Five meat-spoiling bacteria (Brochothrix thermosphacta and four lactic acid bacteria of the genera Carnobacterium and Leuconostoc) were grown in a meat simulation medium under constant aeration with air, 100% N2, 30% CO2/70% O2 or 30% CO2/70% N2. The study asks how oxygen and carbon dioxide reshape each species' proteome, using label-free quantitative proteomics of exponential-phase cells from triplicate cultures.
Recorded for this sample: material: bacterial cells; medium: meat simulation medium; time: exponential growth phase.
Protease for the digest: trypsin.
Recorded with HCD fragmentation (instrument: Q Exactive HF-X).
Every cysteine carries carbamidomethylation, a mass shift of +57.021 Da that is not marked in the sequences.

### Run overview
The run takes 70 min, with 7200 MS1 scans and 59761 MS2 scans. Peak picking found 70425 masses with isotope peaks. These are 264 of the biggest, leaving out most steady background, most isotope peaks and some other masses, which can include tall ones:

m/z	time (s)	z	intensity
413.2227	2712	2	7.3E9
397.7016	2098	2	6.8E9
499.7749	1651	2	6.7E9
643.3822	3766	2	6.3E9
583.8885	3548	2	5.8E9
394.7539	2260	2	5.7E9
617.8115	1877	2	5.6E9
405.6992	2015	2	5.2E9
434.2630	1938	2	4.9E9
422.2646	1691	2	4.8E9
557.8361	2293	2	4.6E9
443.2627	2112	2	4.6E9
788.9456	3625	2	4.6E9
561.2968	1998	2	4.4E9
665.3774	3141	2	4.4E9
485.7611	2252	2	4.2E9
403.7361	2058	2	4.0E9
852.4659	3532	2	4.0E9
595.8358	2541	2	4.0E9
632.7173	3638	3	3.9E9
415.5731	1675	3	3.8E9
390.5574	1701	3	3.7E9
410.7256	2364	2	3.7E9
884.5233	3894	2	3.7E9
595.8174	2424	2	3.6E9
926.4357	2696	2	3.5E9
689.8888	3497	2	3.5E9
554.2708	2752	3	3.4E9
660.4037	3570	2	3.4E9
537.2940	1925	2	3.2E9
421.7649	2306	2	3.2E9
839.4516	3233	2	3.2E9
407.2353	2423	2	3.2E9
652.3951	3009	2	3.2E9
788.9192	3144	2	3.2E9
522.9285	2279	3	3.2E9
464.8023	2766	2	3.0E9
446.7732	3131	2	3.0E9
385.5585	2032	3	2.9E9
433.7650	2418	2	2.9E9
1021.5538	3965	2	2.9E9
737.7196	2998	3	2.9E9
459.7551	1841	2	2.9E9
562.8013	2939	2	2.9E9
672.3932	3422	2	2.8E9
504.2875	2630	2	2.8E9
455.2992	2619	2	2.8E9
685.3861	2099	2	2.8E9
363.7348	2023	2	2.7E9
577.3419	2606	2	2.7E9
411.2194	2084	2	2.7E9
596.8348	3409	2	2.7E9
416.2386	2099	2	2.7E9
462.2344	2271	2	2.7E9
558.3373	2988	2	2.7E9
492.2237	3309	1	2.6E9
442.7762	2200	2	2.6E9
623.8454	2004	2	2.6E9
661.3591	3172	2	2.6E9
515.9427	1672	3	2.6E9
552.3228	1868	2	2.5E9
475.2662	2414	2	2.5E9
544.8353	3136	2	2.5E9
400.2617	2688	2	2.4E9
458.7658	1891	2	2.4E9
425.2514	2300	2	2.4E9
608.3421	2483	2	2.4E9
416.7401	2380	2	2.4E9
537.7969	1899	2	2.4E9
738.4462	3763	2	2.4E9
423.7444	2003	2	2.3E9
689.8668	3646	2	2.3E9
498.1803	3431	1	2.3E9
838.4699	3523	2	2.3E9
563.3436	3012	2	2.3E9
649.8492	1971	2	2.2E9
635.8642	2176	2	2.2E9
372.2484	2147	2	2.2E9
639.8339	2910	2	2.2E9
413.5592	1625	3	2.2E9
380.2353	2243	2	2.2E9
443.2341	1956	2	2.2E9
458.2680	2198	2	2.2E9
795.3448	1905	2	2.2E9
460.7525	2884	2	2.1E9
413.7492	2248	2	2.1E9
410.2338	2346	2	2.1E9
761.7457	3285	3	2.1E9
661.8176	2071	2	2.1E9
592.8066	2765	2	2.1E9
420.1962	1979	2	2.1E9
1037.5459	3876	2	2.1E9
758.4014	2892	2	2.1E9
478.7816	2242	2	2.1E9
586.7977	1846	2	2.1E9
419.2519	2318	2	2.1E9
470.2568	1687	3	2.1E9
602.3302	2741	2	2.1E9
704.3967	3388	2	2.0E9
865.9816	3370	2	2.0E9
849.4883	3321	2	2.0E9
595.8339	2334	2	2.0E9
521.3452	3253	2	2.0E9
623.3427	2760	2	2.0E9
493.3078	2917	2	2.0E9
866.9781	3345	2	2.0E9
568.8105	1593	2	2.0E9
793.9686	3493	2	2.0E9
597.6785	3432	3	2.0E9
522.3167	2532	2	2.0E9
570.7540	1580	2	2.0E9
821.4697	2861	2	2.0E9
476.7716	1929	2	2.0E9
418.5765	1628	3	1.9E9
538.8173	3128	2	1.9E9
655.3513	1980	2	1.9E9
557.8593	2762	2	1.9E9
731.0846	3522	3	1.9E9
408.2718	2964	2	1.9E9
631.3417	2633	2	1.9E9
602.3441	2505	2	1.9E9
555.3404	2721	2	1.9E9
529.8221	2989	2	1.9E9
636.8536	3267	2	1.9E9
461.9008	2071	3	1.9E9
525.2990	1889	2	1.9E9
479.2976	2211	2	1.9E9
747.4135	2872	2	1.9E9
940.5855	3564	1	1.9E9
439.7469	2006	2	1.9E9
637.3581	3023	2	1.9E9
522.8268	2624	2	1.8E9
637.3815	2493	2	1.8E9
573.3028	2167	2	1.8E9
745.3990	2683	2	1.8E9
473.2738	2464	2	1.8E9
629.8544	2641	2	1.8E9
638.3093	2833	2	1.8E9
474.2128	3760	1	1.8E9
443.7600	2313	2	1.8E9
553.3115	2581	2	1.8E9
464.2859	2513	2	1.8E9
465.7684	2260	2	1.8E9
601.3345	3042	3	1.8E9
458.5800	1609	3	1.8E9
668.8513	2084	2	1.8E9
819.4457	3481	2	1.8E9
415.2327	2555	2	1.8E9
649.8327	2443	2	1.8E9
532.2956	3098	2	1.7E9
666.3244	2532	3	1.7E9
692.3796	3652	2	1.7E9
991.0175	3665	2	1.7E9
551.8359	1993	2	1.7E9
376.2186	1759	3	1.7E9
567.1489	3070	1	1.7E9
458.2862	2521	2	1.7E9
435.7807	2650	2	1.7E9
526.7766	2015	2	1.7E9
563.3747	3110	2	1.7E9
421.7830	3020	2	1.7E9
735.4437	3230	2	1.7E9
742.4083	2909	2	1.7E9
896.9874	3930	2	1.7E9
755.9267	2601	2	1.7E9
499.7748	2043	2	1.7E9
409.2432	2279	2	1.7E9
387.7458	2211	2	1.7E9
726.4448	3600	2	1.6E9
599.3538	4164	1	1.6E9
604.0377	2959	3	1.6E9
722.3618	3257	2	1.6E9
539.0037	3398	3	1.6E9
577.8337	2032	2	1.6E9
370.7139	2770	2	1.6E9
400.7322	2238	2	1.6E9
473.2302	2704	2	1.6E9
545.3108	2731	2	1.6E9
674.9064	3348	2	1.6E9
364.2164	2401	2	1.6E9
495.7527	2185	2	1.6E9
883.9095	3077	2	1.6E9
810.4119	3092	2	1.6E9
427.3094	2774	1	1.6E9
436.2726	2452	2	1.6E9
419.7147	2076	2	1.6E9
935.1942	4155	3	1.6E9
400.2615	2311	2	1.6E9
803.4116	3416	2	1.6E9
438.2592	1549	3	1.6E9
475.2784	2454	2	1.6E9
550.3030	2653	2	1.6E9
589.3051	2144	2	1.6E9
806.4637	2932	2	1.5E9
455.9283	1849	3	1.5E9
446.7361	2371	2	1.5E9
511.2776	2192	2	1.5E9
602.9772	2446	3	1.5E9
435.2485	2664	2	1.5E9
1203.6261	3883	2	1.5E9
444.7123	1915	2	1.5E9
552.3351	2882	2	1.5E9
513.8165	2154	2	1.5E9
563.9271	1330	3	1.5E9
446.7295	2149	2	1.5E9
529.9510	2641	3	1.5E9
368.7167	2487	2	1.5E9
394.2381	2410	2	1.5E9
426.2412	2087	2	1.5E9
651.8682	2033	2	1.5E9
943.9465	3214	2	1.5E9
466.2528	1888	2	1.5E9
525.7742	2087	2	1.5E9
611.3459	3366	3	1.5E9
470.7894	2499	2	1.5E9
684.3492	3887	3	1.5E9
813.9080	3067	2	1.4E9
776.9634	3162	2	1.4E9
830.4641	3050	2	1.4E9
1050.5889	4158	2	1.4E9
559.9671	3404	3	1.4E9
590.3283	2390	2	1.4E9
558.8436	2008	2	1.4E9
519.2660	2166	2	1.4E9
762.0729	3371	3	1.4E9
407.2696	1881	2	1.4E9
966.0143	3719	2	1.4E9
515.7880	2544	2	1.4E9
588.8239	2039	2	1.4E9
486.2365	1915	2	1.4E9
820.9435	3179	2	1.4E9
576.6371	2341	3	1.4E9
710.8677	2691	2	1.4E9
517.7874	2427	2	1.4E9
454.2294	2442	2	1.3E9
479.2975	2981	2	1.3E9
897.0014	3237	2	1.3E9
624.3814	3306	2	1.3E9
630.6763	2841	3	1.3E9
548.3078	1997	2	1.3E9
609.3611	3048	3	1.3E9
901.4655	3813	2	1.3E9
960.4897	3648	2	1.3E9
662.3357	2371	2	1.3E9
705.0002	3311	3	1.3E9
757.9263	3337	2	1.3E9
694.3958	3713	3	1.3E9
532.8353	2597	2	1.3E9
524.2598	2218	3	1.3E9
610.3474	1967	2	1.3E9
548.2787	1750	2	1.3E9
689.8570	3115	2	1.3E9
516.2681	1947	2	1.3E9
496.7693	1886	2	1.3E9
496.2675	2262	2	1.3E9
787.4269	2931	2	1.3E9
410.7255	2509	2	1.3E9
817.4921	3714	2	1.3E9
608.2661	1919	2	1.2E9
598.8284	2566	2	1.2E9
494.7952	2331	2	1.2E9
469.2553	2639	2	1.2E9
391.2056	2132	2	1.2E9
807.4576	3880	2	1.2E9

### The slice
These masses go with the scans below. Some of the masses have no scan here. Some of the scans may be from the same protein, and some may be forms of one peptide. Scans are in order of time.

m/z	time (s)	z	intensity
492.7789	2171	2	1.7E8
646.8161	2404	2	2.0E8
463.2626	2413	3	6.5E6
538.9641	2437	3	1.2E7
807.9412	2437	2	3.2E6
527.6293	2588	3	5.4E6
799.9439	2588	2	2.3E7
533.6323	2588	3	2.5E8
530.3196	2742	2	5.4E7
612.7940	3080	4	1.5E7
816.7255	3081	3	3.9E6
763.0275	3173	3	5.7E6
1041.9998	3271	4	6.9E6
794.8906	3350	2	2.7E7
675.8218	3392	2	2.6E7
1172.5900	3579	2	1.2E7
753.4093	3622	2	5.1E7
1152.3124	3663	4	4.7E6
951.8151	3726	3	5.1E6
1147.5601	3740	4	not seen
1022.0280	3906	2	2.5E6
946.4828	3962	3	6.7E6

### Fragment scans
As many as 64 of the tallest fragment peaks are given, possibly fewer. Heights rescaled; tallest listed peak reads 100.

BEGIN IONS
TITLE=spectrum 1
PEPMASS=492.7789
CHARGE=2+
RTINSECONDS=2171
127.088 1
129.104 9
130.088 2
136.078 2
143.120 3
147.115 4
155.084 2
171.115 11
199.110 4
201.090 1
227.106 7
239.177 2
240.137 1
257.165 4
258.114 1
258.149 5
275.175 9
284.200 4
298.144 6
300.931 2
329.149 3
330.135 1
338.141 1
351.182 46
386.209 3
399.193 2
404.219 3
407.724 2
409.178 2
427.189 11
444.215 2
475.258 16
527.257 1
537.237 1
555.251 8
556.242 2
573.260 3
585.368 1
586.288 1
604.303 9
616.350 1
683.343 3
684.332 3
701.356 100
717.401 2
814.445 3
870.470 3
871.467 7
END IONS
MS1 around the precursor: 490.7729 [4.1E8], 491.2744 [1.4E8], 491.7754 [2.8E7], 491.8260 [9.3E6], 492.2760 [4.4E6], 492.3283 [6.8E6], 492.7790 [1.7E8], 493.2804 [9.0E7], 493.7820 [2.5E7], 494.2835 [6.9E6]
Assignment: LGIPEAEQK [high]
From: Fe-S cluster assembly protein SufB (sufB, A0A1D2KL64)
Labelled peaks: 129.104: y1-H2O, 130.088: y1-NH3, 143.120: a2, 147.115: y1, 171.115: b2, 199.110: internal PE-CO, 201.090: internal EA, 227.106: internal PE, 257.165: y2-H2O, 258.114: internal EQ, 258.149: y2-NH3, 275.175: y2, 284.200: b3, 298.144: internal PEA, 329.149: internal AEQ, 330.135: internal EAE, 351.182: y6++, 386.209: y3-H2O, 404.219: y3, 407.724: y7++, 427.189: internal PEAE, 475.258: y4, 555.251: internal PEAEQ, 586.288: y5-H2O, 604.303: y5, 683.343: y6-H2O, 684.332: y6-NH3, 701.356: y6, 814.445: y7, 871.467: y8

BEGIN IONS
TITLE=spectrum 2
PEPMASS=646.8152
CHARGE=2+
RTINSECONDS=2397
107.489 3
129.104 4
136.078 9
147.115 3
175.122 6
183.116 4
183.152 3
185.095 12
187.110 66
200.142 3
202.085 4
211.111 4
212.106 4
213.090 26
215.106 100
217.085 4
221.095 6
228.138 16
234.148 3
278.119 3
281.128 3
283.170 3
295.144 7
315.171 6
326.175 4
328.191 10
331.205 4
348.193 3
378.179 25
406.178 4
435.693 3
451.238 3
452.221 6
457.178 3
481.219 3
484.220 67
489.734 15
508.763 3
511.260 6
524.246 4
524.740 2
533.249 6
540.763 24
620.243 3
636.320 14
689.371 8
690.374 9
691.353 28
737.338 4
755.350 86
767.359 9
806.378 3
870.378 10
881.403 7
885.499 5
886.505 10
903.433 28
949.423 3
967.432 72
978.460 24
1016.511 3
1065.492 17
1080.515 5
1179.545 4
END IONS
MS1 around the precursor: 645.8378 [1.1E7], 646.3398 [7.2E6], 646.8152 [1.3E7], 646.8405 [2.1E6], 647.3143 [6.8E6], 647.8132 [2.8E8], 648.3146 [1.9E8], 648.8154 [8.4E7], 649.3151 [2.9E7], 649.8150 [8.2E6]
Assignment: INSPNMGQFER [high]
From: Fe-S cluster assembly protein SufB (sufB, A0A1D2KL64)
Labelled peaks: 175.122: y1, 200.142: a2, 211.111: b2-NH3, 228.138: b2, 315.171: b3, 451.238: y3, 481.219: y8-NH3++, 489.734: y8++, 524.246: y9-H2O++, 524.740: y9-NH3++, 533.249: y9++, 636.320: y5, 767.359: y6, 881.403: y7, 978.460: y8, 1065.492: y9, 1179.545: y10

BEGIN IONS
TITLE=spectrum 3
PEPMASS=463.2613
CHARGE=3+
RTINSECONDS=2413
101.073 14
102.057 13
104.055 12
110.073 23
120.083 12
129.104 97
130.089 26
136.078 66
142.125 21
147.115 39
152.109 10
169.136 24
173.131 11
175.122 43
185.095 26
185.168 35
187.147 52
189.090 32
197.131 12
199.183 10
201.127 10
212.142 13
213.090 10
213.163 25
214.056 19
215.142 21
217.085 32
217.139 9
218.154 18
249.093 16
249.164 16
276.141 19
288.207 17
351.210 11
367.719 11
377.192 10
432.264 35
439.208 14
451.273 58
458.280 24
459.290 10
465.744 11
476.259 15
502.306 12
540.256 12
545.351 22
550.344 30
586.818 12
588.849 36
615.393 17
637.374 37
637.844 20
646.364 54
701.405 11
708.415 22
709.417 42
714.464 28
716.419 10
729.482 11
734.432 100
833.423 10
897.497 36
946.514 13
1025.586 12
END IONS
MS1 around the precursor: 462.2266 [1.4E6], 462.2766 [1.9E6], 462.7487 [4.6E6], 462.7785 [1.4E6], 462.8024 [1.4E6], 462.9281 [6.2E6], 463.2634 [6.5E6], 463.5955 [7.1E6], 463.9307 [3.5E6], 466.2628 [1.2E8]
Assignment: LTM(ox)KYPSVYLR isolated at M+1 [high]
From: Fe-S cluster assembly protein SufB (sufB, A0A1D2KL64)
Labelled peaks: 104.055: imm. M, 136.078: imm. Y, 175.122: y1, 187.147: a2, 197.131: b2-H2O, 215.142: b2, 288.207: y2, 367.719: y6++, 377.192: internal TM(ox)K, 439.208: internal M(ox)KY, 451.273: y3, 476.259: internal KYPS, 540.256: internal TM(ox)KY, 550.344: y4, 586.818: y9++, 637.374: y5, 716.419: y6-H2O, 734.432: y6, 897.497: y7, 1025.586: y8

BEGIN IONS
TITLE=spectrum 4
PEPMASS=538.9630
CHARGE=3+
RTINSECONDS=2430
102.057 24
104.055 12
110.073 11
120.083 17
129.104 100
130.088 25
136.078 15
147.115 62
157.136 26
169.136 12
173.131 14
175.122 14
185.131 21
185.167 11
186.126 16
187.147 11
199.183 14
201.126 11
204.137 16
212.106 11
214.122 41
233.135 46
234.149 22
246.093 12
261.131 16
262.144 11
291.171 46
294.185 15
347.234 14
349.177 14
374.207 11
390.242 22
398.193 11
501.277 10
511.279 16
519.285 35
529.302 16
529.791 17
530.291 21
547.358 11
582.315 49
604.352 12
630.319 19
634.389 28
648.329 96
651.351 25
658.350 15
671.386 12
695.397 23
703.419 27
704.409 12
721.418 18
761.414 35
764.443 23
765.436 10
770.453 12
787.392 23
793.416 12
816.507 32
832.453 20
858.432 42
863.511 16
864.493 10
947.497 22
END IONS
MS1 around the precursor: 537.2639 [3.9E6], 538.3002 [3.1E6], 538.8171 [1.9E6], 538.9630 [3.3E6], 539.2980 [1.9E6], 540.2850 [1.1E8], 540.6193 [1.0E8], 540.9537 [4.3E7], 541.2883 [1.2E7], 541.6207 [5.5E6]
Assignment: M(ox)IHLAPNTSSSIISK [high]
From: Fe-S cluster assembly protein SufB (sufB, A0A1D2KL64)
Labelled peaks: 104.055: imm. M, 110.073: imm. H, 129.104: y1-H2O, 130.088: y1-NH3, 147.115: y1, 233.135: a2, 234.149: y2, 261.131: b2, 347.234: y3, 398.193: b3, 511.279: b4, 547.358: y5, 582.315: b5, 634.389: y6, 703.419: y7-H2O, 721.418: y7, 793.416: b7

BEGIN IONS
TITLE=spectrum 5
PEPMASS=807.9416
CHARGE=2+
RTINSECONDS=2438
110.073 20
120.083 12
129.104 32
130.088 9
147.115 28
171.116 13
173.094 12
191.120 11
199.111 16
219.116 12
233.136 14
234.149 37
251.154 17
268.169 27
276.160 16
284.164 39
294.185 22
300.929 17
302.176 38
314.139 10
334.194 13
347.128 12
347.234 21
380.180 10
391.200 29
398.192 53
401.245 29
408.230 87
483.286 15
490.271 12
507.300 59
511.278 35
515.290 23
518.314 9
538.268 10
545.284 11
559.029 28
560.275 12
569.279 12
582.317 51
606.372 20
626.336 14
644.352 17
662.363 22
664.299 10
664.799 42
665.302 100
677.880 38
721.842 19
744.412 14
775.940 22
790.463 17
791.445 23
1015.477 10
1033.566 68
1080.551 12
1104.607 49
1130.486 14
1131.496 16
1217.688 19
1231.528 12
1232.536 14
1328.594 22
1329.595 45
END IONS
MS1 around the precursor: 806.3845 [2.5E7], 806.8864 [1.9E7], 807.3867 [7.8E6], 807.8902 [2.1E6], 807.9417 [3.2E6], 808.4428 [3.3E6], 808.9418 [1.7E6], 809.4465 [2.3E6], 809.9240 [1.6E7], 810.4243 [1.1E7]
Same neutral mass as scan 4, in a different charge state and at about the same time. Recurring here: scan 4's b3, b4, b5, y1, y2 and y3.
Assignment: M(ox)IHLAPNTSSSIISK [high]
From: Fe-S cluster assembly protein SufB (sufB, A0A1D2KL64)
Labelled peaks: 110.073: imm. H, 129.104: y1-H2O, 130.088: y1-NH3, 147.115: y1, 233.136: a2, 234.149: y2, 334.194: b3-CH4SO, 347.234: y3, 380.180: b3-H2O, 398.192: b3, 401.245: internal SSII, 511.278: b4, 518.314: b5-CH4SO, 569.279: b11-H2O++, 582.317: b5, 677.880: y13++, 775.940: prec-CH4SO++, 1033.566: y10, 1104.607: y11, 1217.688: y12

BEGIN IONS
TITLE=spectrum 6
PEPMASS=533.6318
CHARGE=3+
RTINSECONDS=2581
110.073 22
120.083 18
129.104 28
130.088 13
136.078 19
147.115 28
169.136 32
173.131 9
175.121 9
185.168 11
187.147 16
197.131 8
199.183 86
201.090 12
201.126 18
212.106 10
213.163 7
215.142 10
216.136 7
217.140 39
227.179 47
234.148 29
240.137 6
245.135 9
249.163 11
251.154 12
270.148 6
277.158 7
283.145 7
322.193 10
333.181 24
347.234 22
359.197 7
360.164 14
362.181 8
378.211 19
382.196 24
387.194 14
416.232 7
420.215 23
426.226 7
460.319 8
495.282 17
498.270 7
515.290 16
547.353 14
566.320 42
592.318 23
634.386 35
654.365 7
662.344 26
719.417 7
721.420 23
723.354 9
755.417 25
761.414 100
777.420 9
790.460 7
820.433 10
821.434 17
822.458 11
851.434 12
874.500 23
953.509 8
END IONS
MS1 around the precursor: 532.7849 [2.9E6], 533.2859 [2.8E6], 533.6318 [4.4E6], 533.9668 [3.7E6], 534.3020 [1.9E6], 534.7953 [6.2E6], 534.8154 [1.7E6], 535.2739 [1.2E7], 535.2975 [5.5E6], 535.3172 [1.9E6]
Against scan 4, the neutral mass is about 15.99 Da lighter. Recurring here: that scan's y1, y2, y3, y5, y6 and y7. Moved by the same mass: scan 4's b2 to 245.135, b3 to 382.196, b4 to 495.282, b5 to 566.320, b7 to 777.420.
Assignment: MIHLAPNTSSSIISK [high]
From: Fe-S cluster assembly protein SufB (sufB, A0A1D2KL64)
Labelled peaks: 110.073: imm. H, 129.104: y1-H2O, 130.088: y1-NH3, 147.115: y1, 216.136: y2-H2O, 217.140: a2, 234.148: y2, 245.135: b2, 283.145: internal APN, 322.193: internal HLA, 347.234: y3, 382.196: b3, 460.319: y4, 495.282: b4, 547.353: y5, 566.320: b5, 634.386: y6, 721.420: y7, 777.420: b7

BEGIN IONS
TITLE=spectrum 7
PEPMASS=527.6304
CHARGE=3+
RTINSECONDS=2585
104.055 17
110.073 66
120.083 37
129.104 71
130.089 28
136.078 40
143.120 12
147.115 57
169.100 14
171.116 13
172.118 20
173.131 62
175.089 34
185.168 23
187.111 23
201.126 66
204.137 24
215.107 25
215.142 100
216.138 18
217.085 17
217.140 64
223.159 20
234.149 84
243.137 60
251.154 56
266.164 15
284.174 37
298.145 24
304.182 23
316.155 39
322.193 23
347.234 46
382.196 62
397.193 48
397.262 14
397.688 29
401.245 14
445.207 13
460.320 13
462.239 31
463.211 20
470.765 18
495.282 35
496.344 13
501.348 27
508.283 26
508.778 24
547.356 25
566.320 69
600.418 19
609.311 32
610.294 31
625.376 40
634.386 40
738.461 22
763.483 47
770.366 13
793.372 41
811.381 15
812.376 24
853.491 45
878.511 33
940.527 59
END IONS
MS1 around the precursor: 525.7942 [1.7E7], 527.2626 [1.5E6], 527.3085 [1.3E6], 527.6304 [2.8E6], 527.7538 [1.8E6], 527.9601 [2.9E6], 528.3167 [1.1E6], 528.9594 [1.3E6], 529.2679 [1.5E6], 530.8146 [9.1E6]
Assignment: MIHLAPNT(-h2o)SSSIISK [low]; MIHLAPNTS(-h2o)SSIISK [low]
These differ only in where the modification sits.
From: Fe-S cluster assembly protein SufB (sufB, A0A1D2KL64)
Labelled peaks for the leading candidate: 104.055: imm. M, 110.073: imm. H, 129.104: y1-H2O, 130.089: y1-NH3, 147.115: y1, 216.138: y2-H2O, 217.140: a2, 234.149: y2, 322.193: internal HLA, 347.234: y3, 382.196: b3, 401.245: internal SSII, 460.320: y4, 495.282: b4, 508.283: y10++, 547.356: y5, 566.320: b5, 609.311: b12-NH3++, 634.386: y6

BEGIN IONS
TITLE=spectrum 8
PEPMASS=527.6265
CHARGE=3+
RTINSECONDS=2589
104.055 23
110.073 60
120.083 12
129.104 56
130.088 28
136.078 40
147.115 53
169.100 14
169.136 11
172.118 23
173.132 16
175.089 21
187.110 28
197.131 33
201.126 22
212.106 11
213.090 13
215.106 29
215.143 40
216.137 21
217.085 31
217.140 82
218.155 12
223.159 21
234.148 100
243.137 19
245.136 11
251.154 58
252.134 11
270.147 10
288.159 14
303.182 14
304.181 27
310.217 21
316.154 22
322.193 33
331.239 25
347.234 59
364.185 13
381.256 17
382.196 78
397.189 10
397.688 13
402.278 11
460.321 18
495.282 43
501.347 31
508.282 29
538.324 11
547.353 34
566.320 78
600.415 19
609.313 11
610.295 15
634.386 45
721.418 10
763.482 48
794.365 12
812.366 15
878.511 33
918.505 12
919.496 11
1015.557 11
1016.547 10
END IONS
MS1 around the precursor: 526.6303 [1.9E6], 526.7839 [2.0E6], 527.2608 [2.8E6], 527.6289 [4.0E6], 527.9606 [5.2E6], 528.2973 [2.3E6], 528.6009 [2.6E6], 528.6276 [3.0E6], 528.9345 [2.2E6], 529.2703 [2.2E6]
Relative to scan 6, the neutral mass is about 18.02 Da lighter. The peaks in common include scan 6's b5, y1, y2, y3, y4, y5, y6 and y7.
Assignment: MIHLAPNT(-h2o)SSSIISK [fairly high]
From: Fe-S cluster assembly protein SufB (sufB, A0A1D2KL64)
Labelled peaks: 104.055: imm. M, 110.073: imm. H, 129.104: y1-H2O, 130.088: y1-NH3, 147.115: y1, 169.100: internal AP, 173.132: internal SI-CO, 201.126: internal SI, 212.106: internal PN, 216.137: y2-H2O, 217.140: a2, 223.159: internal IH-CO, 234.148: y2, 245.136: b2, 251.154: internal IH, 270.147: internal SSI-H2O, 288.159: internal SSI, 322.193: internal HLA, 347.234: y3, 364.185: b3-H2O, 382.196: b3, 460.321: y4, 495.282: b4, 508.282: y10++, 538.324: a5, 547.353: y5, 566.320: b5, 609.313: b12-NH3++, 634.386: y6, 721.418: y7, 918.505: y9, 1015.557: y10

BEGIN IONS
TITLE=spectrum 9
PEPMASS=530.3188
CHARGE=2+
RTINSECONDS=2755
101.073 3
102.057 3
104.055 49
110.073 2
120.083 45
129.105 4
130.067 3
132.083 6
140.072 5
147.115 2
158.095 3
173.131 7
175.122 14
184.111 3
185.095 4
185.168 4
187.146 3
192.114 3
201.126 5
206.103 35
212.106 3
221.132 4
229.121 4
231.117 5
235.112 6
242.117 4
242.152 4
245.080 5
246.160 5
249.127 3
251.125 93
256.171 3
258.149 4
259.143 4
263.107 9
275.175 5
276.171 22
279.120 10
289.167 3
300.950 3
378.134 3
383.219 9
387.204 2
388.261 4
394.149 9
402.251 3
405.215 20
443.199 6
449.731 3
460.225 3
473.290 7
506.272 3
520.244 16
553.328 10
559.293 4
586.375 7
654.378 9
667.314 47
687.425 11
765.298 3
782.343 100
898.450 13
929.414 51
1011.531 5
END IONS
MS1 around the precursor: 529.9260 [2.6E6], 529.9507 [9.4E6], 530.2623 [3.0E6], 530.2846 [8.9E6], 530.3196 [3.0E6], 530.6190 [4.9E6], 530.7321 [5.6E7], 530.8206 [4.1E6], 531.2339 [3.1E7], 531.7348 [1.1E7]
Assignment: GTTLTIAIGGR [fairly high]
From: Fe-S cluster assembly protein SufB (sufB, A0A1D2KL64)
Labelled peaks: 158.095: y1-NH3, 175.122: y1, 242.117: b3-H2O, 289.167: y3, 402.251: y4, 473.290: y5, 586.375: y6, 687.425: y7
Probably co-isolated: MFDFDETR (2+), giving 276.171: y2, 279.120: b2, 394.149: b3, 405.215: y3, 520.244: y4, 667.314: y5, 782.343: y6, 929.414: y7

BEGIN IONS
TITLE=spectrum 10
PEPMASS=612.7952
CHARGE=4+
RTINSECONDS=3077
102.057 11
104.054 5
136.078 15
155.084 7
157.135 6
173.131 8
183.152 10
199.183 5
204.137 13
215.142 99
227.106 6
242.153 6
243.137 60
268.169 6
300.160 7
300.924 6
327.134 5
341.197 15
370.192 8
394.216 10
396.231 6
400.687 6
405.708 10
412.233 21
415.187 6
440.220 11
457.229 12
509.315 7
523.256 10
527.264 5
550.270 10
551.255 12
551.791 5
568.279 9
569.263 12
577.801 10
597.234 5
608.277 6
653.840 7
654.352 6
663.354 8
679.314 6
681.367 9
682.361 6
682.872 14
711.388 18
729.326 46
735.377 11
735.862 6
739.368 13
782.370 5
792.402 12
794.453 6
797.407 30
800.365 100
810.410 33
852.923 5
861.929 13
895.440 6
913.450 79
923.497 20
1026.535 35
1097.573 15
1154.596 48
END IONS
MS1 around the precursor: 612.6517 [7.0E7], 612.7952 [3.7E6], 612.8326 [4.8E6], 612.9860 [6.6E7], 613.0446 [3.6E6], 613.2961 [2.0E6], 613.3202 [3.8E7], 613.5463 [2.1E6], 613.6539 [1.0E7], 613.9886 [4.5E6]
Assignment: MPELSEYEYGFHDKDVSVFR [low]
From: Fe-S cluster assembly protein SufB (sufB, A0A1D2KL64), if the peptide is right
Labelled peaks: 104.054: imm. M, 136.078: imm. Y, 551.791: y9++, 608.277: prec-H2O++++, 653.840: y11++

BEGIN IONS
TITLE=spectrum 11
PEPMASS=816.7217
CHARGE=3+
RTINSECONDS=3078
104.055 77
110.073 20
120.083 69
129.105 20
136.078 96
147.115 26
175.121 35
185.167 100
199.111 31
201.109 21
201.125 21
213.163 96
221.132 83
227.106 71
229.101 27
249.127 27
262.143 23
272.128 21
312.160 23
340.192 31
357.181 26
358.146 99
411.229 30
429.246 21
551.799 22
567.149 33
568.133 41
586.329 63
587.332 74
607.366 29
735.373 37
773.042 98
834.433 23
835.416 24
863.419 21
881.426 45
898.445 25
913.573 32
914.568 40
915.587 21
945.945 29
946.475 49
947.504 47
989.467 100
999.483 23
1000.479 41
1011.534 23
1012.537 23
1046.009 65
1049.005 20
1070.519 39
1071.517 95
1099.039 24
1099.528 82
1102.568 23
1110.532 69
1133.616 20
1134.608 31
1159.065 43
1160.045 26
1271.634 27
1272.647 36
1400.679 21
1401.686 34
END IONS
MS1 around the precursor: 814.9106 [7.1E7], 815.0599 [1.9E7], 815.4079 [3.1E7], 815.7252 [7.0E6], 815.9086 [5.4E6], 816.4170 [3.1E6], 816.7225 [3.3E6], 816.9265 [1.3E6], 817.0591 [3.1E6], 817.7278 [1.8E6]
Assignment: MPELSEYEYGFHDKDVSVFR [high]
From: Fe-S cluster assembly protein SufB (sufB, A0A1D2KL64)
Labelled peaks: 104.055: imm. M, 110.073: imm. H, 120.083: imm. F, 136.078: imm. Y, 175.121: y1, 201.109: a2, 229.101: b2, 340.192: internal PEL, 358.146: b3, 551.799: y9++, 607.366: y5, 735.373: y12++, 773.042: y19+++, 881.426: y14++, 945.945: y15++, 947.504: y8-H2O, 989.467: y16++, 1046.009: y17++, 1102.568: y9, 1110.532: y18++, 1159.065: y19++

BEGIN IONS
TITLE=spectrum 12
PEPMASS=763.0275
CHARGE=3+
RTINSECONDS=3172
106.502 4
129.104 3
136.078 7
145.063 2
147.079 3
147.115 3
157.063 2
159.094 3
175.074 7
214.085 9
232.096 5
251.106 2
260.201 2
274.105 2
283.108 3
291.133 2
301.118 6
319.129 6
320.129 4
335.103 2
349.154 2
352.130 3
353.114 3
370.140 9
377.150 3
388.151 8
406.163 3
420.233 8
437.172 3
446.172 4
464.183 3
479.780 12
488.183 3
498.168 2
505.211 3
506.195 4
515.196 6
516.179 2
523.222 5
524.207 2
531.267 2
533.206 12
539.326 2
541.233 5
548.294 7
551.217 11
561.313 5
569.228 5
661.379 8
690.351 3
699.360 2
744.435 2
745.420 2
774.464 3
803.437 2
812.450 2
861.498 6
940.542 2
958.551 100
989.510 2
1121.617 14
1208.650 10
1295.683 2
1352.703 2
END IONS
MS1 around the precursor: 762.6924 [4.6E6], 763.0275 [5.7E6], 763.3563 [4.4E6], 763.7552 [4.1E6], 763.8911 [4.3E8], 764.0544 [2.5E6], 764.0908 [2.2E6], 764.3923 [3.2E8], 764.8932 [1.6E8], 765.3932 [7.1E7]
Assignment: RTFCDANATMEWIDGNIGSK isolated at M+1 [low]
From: Fe-S cluster assembly protein SufB (sufB, A0A1D2KL64), if the peptide is right
Labelled peaks: 147.115: y1, 159.094: imm. W, 690.351: y7, 803.437: y8, 989.510: y9

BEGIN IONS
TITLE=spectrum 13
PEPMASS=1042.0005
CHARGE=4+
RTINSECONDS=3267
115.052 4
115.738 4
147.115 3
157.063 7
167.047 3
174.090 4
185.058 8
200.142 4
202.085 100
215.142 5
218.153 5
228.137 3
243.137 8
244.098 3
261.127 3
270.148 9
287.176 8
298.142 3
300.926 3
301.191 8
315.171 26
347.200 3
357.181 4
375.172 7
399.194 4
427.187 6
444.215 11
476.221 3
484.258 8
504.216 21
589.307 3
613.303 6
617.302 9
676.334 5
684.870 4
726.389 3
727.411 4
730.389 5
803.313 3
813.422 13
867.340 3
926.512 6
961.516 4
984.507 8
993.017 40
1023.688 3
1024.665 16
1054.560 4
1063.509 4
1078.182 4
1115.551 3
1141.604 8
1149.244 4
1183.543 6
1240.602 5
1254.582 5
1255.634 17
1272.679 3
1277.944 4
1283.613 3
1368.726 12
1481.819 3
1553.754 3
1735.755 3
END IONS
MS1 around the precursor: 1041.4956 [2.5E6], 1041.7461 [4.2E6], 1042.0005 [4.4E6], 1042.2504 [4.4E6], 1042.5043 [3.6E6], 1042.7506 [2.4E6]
Assignment: SNIECDTLIM(ox)DHESTSDTIPYNEILNSQISLEHEAK isolated at M+2 [fairly high]
From: Fe-S cluster assembly protein SufB (sufB, A0A1D2KL64)
Labelled peaks: 147.115: y1, 174.090: a2, 185.058: b2-NH3, 200.142: y2-H2O, 202.085: b2, 215.142: internal TL, 218.153: y2, 228.137: internal NI, 243.137: internal IE, 244.098: internal NE, 261.127: internal PY, 287.176: a3, 298.142: b3-NH3, 315.171: b3, 347.200: y3, 357.181: internal NIE, 375.172: internal PYN, 427.187: b4-NH3, 444.215: b4, 484.258: y4, 504.216: internal PYNE, 613.303: y5, 617.302: internal PYNEI, 684.870: y12++, 726.389: y6, 730.389: internal PYNEIL, 813.422: y7, 926.512: y8, 984.507: y17-NH3++, 993.017: y17++, 1054.560: y9, 1141.604: y10, 1240.602: y32+++, 1283.613: y33+++, 1368.726: y12, 1481.819: y13

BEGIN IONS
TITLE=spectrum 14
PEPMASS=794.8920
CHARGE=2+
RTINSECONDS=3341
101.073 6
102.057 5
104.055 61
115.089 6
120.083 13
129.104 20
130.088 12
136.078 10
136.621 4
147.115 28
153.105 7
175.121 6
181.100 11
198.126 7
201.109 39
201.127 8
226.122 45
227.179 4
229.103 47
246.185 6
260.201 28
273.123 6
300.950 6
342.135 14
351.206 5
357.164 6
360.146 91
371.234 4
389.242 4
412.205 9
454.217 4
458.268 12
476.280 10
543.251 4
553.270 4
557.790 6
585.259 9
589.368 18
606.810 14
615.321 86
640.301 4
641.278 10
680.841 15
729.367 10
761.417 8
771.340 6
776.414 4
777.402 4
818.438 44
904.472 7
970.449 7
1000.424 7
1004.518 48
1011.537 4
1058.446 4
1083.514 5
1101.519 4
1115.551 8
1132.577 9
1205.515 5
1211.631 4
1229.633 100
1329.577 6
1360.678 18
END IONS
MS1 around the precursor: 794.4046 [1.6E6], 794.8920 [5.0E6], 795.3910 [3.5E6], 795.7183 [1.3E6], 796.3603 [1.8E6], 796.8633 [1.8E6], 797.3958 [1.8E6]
Assignment: MPMPQWGGDLSELK [high]
From: Fe-S cluster assembly protein SufB (sufB, A0A1D2KL64)
Labelled peaks: 101.073: imm. Q, 102.057: imm. E, 104.055: imm. M, 129.104: y1-H2O, 130.088: y1-NH3, 147.115: y1, 198.126: internal PQ-CO, 201.109: a2, 201.127: internal LS, 226.122: internal PQ, 229.103: b2, 260.201: y2, 342.135: b3-H2O, 357.164: internal MPQ, 360.146: b3, 371.234: y3-H2O, 389.242: y3, 412.205: internal PQW, 454.217: internal PMPQ, 458.268: y4-H2O, 476.280: y4, 557.790: y10-H2O++, 585.259: b5, 589.368: y5, 606.810: y11-NH3++, 615.321: y11++, 640.301: internal PMPQW, 641.278: internal PQWGGD, 680.841: y12++, 729.367: y13++, 761.417: y7, 771.340: b6, 818.438: y8, 1000.424: b9, 1004.518: y9, 1115.551: y10-NH3, 1132.577: y10, 1211.631: y11-H2O, 1229.633: y11, 1329.577: b12, 1360.678: y12

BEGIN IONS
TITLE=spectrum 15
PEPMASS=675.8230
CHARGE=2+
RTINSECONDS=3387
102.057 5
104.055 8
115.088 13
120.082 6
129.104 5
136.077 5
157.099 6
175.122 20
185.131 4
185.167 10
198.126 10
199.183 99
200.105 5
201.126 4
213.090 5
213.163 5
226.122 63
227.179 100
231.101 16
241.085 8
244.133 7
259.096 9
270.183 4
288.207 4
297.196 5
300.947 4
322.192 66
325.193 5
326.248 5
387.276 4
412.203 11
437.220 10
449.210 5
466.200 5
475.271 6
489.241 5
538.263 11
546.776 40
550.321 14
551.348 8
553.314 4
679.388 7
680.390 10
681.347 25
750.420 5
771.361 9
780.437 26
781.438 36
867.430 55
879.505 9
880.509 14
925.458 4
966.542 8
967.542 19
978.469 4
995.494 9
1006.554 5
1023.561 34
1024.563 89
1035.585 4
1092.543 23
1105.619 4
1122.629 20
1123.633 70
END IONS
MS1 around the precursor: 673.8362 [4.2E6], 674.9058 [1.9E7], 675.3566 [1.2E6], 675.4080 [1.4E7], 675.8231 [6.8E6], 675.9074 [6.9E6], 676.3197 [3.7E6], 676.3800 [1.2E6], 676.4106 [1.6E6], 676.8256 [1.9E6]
Assignment: EEPQWMLDFR [high]
From: Fe-S cluster assembly protein SufB (sufB, A0A1D2KL64)
Labelled peaks: 102.057: a1, 104.055: imm. M, 120.082: imm. F, 175.122: y1, 231.101: a2, 241.085: b2-H2O, 259.096: b2, 322.192: y2, 412.203: internal PQW, 437.220: y3, 466.200: b4-H2O, 489.241: y7-H2O++, 538.263: y8-NH3++, 546.776: y8++, 681.347: y5, 771.361: internal PQWMLD, 867.430: y6, 978.469: y7-NH3, 995.494: y7, 1092.543: y8
Probably co-isolated: LLVGSVTEYVIR (2+), giving 227.179: b2, 288.207: y2, 326.248: b3, 387.276: y3, 679.388: y5, 780.437: y6, 879.505: y7, 966.542: y8, 1023.561: y9, 1122.629: y10

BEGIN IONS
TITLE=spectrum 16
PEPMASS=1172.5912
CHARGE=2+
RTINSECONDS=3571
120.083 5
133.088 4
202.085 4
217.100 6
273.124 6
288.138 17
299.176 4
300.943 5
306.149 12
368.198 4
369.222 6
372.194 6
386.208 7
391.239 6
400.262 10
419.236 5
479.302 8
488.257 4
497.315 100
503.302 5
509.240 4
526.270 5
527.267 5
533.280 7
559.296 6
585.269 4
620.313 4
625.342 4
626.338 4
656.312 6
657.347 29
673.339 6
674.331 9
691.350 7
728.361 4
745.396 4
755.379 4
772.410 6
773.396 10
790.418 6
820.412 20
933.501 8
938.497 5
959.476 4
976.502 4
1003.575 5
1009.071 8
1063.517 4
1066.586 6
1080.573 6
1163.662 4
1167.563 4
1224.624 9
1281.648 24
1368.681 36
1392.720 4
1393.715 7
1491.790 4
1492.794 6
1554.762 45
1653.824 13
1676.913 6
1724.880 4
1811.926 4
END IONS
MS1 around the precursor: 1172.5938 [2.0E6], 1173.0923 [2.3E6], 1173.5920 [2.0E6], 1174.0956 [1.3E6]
Assignment: FSALNSAVWSGGSFIYCPPGVK [high]
From: Fe-S cluster assembly protein SufB (sufB, A0A1D2KL64)
Labelled peaks: 120.083: imm. F, 202.085: internal NS, 217.100: b2-H2O, 273.124: internal NSA, 288.138: b3-H2O, 299.176: internal ALN, 306.149: b3, 372.194: internal NSAV, 386.208: internal SALN, 391.239: a4, 400.262: y4, 419.236: b4, 497.315: y5, 533.280: b5, 620.313: b6, 657.347: y6, 673.339: b7-H2O, 674.331: b7-NH3, 691.350: b7, 772.410: b8-H2O, 773.396: b8-NH3, 790.418: b8, 820.412: y7, 933.501: y8, 959.476: b9-NH3, 976.502: b9, 1080.573: y9, 1224.624: y11, 1281.648: y12, 1368.681: y13, 1554.762: y14, 1653.824: y15, 1724.880: y16

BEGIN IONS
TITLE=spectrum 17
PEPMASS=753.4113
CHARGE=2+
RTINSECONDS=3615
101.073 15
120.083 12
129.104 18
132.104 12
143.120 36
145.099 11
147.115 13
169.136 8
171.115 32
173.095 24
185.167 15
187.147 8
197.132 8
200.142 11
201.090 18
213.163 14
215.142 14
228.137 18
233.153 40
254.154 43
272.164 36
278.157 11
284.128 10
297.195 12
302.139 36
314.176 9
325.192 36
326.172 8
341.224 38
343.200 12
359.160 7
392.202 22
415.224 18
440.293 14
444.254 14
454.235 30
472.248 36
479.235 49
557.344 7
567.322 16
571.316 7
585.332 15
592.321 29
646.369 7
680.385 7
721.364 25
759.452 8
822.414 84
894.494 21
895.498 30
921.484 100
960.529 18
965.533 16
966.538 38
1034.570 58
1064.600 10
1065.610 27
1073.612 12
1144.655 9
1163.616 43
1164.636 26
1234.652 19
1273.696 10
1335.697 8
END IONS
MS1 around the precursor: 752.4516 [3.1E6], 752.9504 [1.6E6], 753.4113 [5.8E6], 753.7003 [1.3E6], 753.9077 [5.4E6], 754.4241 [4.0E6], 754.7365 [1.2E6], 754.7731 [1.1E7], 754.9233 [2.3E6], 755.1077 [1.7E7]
Assignment: GLTAEIVTEISNMK [high]
From: Fe-S cluster assembly protein SufB (sufB, A0A1D2KL64)
Labelled peaks: 129.104: y1-H2O, 143.120: a2, 145.099: internal TA-CO, 147.115: y1, 171.115: b2, 173.095: internal TA, 187.147: internal LT-CO, 197.132: internal LT-H2O, 201.090: internal AE, 215.142: internal LT, 254.154: b3-H2O, 272.164: b3, 278.157: y2, 284.128: internal TAE-H2O, 302.139: internal TAE, 314.176: internal AEI, 325.192: b4-H2O, 343.200: b4, 392.202: y3, 415.224: internal LTAE, 444.254: a5, 454.235: b5-H2O, 472.248: b5, 479.235: y4, 567.322: b6-H2O, 585.332: b6, 592.321: y5, 721.364: y6, 822.414: y7, 921.484: y8, 1034.570: y9, 1163.616: y10, 1234.652: y11, 1335.697: y12
Probably co-isolated: LVQVVAGFSPLFAR (2+), giving 213.163: b2, 341.224: b3, 440.293: b4, 894.494: y8, 965.533: y9, 1064.600: y10

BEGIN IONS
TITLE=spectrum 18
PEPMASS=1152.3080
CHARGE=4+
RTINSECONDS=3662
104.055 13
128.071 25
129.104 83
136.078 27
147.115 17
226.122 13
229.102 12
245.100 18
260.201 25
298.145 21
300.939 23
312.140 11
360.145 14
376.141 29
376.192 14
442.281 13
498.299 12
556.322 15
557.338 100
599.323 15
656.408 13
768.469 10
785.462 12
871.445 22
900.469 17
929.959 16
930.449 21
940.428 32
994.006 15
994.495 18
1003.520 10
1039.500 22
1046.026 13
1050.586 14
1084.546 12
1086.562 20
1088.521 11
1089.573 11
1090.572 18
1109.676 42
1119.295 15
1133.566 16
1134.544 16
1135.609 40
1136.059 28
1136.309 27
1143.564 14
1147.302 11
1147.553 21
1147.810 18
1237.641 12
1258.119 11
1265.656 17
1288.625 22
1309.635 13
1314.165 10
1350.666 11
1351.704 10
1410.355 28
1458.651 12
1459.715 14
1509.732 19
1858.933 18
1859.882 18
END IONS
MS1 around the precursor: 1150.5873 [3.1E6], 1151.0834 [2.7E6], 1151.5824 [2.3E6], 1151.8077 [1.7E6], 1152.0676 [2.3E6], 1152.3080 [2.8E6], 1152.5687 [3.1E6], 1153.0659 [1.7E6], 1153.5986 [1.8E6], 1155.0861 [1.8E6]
Assignment: MPM(ox)PQWGGDLSELKFEDITYYVKPSEGTVSDWDEVPAEIK isolated at M+3 [low]; M(ox)PMPQWGGDLSELKFEDITYYVKPSEGTVSDWDEVPAEIK isolated at M+3 [very low]; MPMPQW(ox)GGDLSELKFEDITYYVKPSEGTVSDWDEVPAEIK isolated at M+3 [very low]; M(ox)PMPQ(deam)WGGDLSELKFEDITYYVKPSEGTVSDWDEVPAEIK isolated at M+2 [very low]
From: Fe-S cluster assembly protein SufB (sufB, A0A1D2KL64)
Labelled peaks for the leading candidate: 104.055: imm. M, 129.104: y1-H2O, 136.078: imm. Y, 147.115: y1, 229.102: b2, 260.201: y2, 298.145: internal PAE, 312.140: b3-CH4SO, 376.141: b3, 557.338: y5, 656.408: y6, 929.959: y17++, 994.006: y18++, 1086.562: y9, 1147.302: prec-NH3++++, 1147.553: prec-NH3++++ M+1, 1147.810: prec-NH3++++ M+2, 1288.625: y11, 1458.651: b13

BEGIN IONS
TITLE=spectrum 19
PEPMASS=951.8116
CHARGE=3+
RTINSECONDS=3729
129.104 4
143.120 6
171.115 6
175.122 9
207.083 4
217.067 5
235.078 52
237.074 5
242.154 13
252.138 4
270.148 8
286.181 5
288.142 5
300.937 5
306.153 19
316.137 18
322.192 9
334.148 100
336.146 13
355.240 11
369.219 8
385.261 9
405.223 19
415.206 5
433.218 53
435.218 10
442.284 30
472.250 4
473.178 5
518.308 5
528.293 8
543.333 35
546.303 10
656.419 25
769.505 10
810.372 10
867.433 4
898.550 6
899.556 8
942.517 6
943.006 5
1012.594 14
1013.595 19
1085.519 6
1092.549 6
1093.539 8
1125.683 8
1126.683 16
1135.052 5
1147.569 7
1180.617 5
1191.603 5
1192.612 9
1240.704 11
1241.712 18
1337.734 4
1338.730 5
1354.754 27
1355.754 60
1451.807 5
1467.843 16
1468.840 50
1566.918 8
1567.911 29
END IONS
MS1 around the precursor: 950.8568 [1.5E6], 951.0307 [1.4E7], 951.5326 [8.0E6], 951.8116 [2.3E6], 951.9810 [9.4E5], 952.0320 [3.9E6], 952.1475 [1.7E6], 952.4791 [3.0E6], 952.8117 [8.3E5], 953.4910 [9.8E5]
Relative to scan 15, this peptide measures about 1502.78 Da heavier. The peaks in common include scan 15's y1, y2, y6 and y8.
Assignment: GLTAEIVTEISNM(ox)KEEPQWMLDFR [fairly high]
From: Fe-S cluster assembly protein SufB (sufB, A0A1D2KL64)
Labelled peaks: 143.120: a2, 171.115: b2, 175.122: y1, 322.192: y2, 472.250: b5, 867.433: y6, 1085.519: y17++, 1092.549: y8, 1135.052: y18++, 1191.603: y19++
Probably co-isolated: M(ox)SVVINDLNEIITGPLR (2+), giving 235.078: b2, 334.148: b3, 385.261: y3, 433.218: b4, 442.284: y4, 543.333: y5, 546.303: b5, 656.419: y6, 769.505: y7, 898.550: y8, 1012.594: y9, 1125.683: y10, 1240.704: y11, 1354.754: y12, 1467.843: y13, 1566.918: y14

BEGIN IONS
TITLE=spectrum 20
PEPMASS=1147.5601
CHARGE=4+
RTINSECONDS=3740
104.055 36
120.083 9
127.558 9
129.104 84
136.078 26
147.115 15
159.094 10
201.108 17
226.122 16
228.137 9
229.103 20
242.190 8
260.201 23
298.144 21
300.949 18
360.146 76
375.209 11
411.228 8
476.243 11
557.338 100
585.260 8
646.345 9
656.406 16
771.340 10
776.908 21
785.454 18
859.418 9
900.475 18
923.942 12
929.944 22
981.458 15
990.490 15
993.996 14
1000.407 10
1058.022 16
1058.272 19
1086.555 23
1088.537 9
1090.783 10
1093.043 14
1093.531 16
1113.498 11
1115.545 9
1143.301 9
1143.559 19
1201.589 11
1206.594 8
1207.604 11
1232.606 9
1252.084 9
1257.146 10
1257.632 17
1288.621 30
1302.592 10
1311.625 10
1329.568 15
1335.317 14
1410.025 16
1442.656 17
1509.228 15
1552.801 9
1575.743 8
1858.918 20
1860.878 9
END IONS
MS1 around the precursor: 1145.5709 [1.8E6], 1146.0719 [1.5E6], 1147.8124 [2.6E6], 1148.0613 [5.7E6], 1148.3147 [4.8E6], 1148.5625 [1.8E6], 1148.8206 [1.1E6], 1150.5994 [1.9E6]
Against scan 14, this peptide measures about 2998.44 Da heavier. Recurring here: scan 14's b2, b3, b5, b6, b9, b12, y1 and y2.
Assignment: MPMPQWGGDLSELKFEDITYYVKPSEGTVSDWDEVPAEIK [high]
From: Fe-S cluster assembly protein SufB (sufB, A0A1D2KL64)
Labelled peaks: 104.055: imm. M, 120.083: imm. F, 129.104: y1-H2O, 136.078: imm. Y, 147.115: y1, 159.094: imm. W, 201.108: a2, 226.122: internal PQ, 229.103: b2, 242.190: y2-H2O, 260.201: y2, 298.144: internal PAE, 360.146: b3, 411.228: internal PAEI, 557.338: y5, 585.260: b5, 656.406: y6, 771.340: b6, 785.454: y7, 859.418: b15++, 900.475: y8, 923.942: b16++, 929.944: y17++, 981.458: b17++, 993.996: y18++, 1000.407: b9, 1086.555: y9, 1088.537: b19++, 1113.498: b10, 1143.301: prec-NH3++++, 1143.559: prec-NH3++++ M+1, 1201.589: y10, 1206.594: y21++, 1257.146: y22++, 1288.621: y11, 1329.568: b12, 1410.025: y37+++, 1442.656: b13, 1509.228: y26++, 1858.918: y17

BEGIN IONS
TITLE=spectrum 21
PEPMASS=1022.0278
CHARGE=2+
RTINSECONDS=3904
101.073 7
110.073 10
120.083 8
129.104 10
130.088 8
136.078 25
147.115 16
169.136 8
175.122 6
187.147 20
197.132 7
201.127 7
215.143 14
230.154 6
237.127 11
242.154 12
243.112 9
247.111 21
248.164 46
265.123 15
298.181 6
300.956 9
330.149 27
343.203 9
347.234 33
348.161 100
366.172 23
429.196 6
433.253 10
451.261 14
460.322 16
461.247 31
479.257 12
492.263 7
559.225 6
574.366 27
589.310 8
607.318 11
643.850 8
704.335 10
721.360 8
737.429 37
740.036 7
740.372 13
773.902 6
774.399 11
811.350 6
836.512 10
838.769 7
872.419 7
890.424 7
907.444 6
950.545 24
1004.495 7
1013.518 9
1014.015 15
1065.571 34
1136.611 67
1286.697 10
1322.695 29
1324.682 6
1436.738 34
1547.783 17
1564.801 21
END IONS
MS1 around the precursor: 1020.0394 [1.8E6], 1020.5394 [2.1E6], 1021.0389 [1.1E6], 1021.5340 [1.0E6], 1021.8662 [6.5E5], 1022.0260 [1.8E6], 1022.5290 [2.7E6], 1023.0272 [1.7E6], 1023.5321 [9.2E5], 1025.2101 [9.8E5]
Assignment: YTTIQNWAN(deam)NVYNLVTK [fairly high]
From: Fe-S cluster assembly protein SufB (sufB, A0A1D2KL64)
Labelled peaks: 101.073: imm. Q, 129.104: y1-H2O, 130.088: y1-NH3, 136.078: imm. Y, 147.115: y1, 187.147: internal TI-CO, 197.132: internal TI-H2O, 201.127: internal VT, 215.143: internal TI, 230.154: y2-H2O, 237.127: a2, 242.154: internal IQ, 243.112: internal QN, 247.111: b2-H2O, 248.164: y2, 265.123: b2, 343.203: internal TIQ, 347.234: y3, 348.161: b3-H2O, 366.172: b3, 429.196: internal QNW, 451.261: a4, 460.322: y4, 461.247: b4-H2O, 479.257: b4, 574.366: y5, 589.310: b5-H2O, 607.318: b5, 704.335: b6-NH3, 721.360: b6, 737.429: y6, 773.902: y13-H2O++, 774.399: y13-H2O++ M+1, 890.424: b7-NH3, 907.444: b7, 950.545: y8, 1013.518: prec-NH3++, 1014.015: prec-NH3++ M+1, 1065.571: y9, 1136.611: y10, 1322.695: y11, 1436.738: y12, 1547.783: y13-NH3, 1564.801: y13

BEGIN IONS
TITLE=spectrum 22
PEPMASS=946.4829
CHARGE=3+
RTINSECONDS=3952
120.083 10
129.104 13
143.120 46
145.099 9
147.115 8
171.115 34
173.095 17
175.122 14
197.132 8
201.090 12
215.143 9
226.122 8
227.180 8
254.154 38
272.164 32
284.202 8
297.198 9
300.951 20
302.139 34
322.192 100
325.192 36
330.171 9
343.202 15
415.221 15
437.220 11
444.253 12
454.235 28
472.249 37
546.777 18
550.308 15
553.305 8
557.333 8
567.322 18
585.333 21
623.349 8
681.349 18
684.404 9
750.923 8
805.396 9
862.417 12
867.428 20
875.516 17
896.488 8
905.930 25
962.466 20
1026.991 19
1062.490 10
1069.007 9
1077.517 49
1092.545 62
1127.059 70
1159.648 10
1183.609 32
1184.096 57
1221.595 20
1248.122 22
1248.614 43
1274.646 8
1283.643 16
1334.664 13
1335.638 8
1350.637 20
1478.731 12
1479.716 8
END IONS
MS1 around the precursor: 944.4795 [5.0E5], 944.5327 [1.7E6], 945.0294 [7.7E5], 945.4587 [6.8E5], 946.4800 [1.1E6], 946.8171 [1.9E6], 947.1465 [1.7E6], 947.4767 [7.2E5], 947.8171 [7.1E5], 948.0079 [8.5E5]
Compared with scan 19, the neutral mass is about 15.99 Da lighter. Shared peaks include scan 19's b2, b5, y1, y2, y6 and y8. Moved by the same mass, divided by the ion's charge: scan 19's y17++ to 1077.517, y18++ to 1127.059, y19++ to 1183.609.
Assignment: GLTAEIVTEISNMKEEPQWMLDFR [high]
From: Fe-S cluster assembly protein SufB (sufB, A0A1D2KL64)
Labelled peaks: 120.083: imm. F, 143.120: a2, 145.099: internal TA-CO, 171.115: b2, 173.095: internal TA, 175.122: y1, 197.132: internal LT-H2O, 201.090: internal AE, 215.143: internal LT, 226.122: internal PQ, 254.154: b3-H2O, 272.164: b3, 302.139: internal TAE, 322.192: y2, 325.192: b4-H2O, 330.171: internal VTE, 343.202: b4, 437.220: y3, 444.253: a5, 454.235: b5-H2O, 472.249: b5, 546.777: y8++, 550.308: y4, 567.322: b6-H2O, 585.333: b6, 681.349: y5, 684.404: b7, 805.396: y12++, 862.417: y13++, 867.428: y6, 896.488: b9-H2O, 905.930: y14++, 962.466: y15++, 1026.991: y16++, 1069.007: y17-NH3++, 1077.517: y17++, 1092.545: y8, 1127.059: y18++, 1183.609: y19++, 1221.595: y9, 1248.122: y20++, 1248.614: y20++ M+1, 1274.646: y21-H2O++, 1283.643: y21++, 1350.637: y10, 1478.731: y11

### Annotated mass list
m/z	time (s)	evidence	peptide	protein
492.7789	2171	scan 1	LGIPEAEQK	sufB
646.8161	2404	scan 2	INSPNMGQFER	sufB
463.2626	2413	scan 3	LTM(ox)KYPSVYLR isolated at M+1	sufB
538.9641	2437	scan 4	M(ox)IHLAPNTSSSIISK	sufB
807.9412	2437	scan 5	M(ox)IHLAPNTSSSIISK	sufB
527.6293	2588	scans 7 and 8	MIHLAPNT(-h2o)SSSIISK	sufB
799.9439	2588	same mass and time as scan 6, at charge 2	MIHLAPNTSSSIISK	sufB
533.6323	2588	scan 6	MIHLAPNTSSSIISK	sufB
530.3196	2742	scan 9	GTTLTIAIGGR	sufB
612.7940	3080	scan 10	MPELSEYEYGFHDKDVSVFR (uncertain)	sufB, if the peptide is right
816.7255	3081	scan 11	MPELSEYEYGFHDKDVSVFR	sufB
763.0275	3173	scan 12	RTFCDANATMEWIDGNIGSK isolated at M+1 (uncertain)	sufB, if the peptide is right
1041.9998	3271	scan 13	SNIECDTLIM(ox)DHESTSDTIPYNEILNSQISLEHEAK isolated at M+2	sufB
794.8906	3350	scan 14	MPMPQWGGDLSELK	sufB
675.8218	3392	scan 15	EEPQWMLDFR	sufB
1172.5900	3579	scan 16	FSALNSAVWSGGSFIYCPPGVK	sufB
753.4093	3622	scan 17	GLTAEIVTEISNMK	sufB
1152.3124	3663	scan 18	MPM(ox)PQWGGDLSELKFEDITYYVKPSEGTVSDWDEVPAEIK isolated at M+3 (modification uncertain)	sufB
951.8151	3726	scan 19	GLTAEIVTEISNM(ox)KEEPQWMLDFR	sufB
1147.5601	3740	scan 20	MPMPQWGGDLSELKFEDITYYVKPSEGTVSDWDEVPAEIK	sufB
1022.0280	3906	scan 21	YTTIQNWAN(deam)NVYNLVTK	sufB
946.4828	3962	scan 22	GLTAEIVTEISNMKEEPQWMLDFR	sufB

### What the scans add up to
- Scans 1, 2, 3, 4, 5, 6, 7, 8, 9, 11, 13, 14, 15, 16, 17, 18, 19, 20, 21 and 22: 14 peptides of Fe-S cluster assembly protein SufB (sufB, A0A1D2KL64). These scans cover residues 5-24, 28-51, 61-100, 106-114, 172-193, 204-214, 258-274, 295-305, 311-321, 331-345 and 371-406 of its 465 residues. Scans 10 and 12 may belong here too.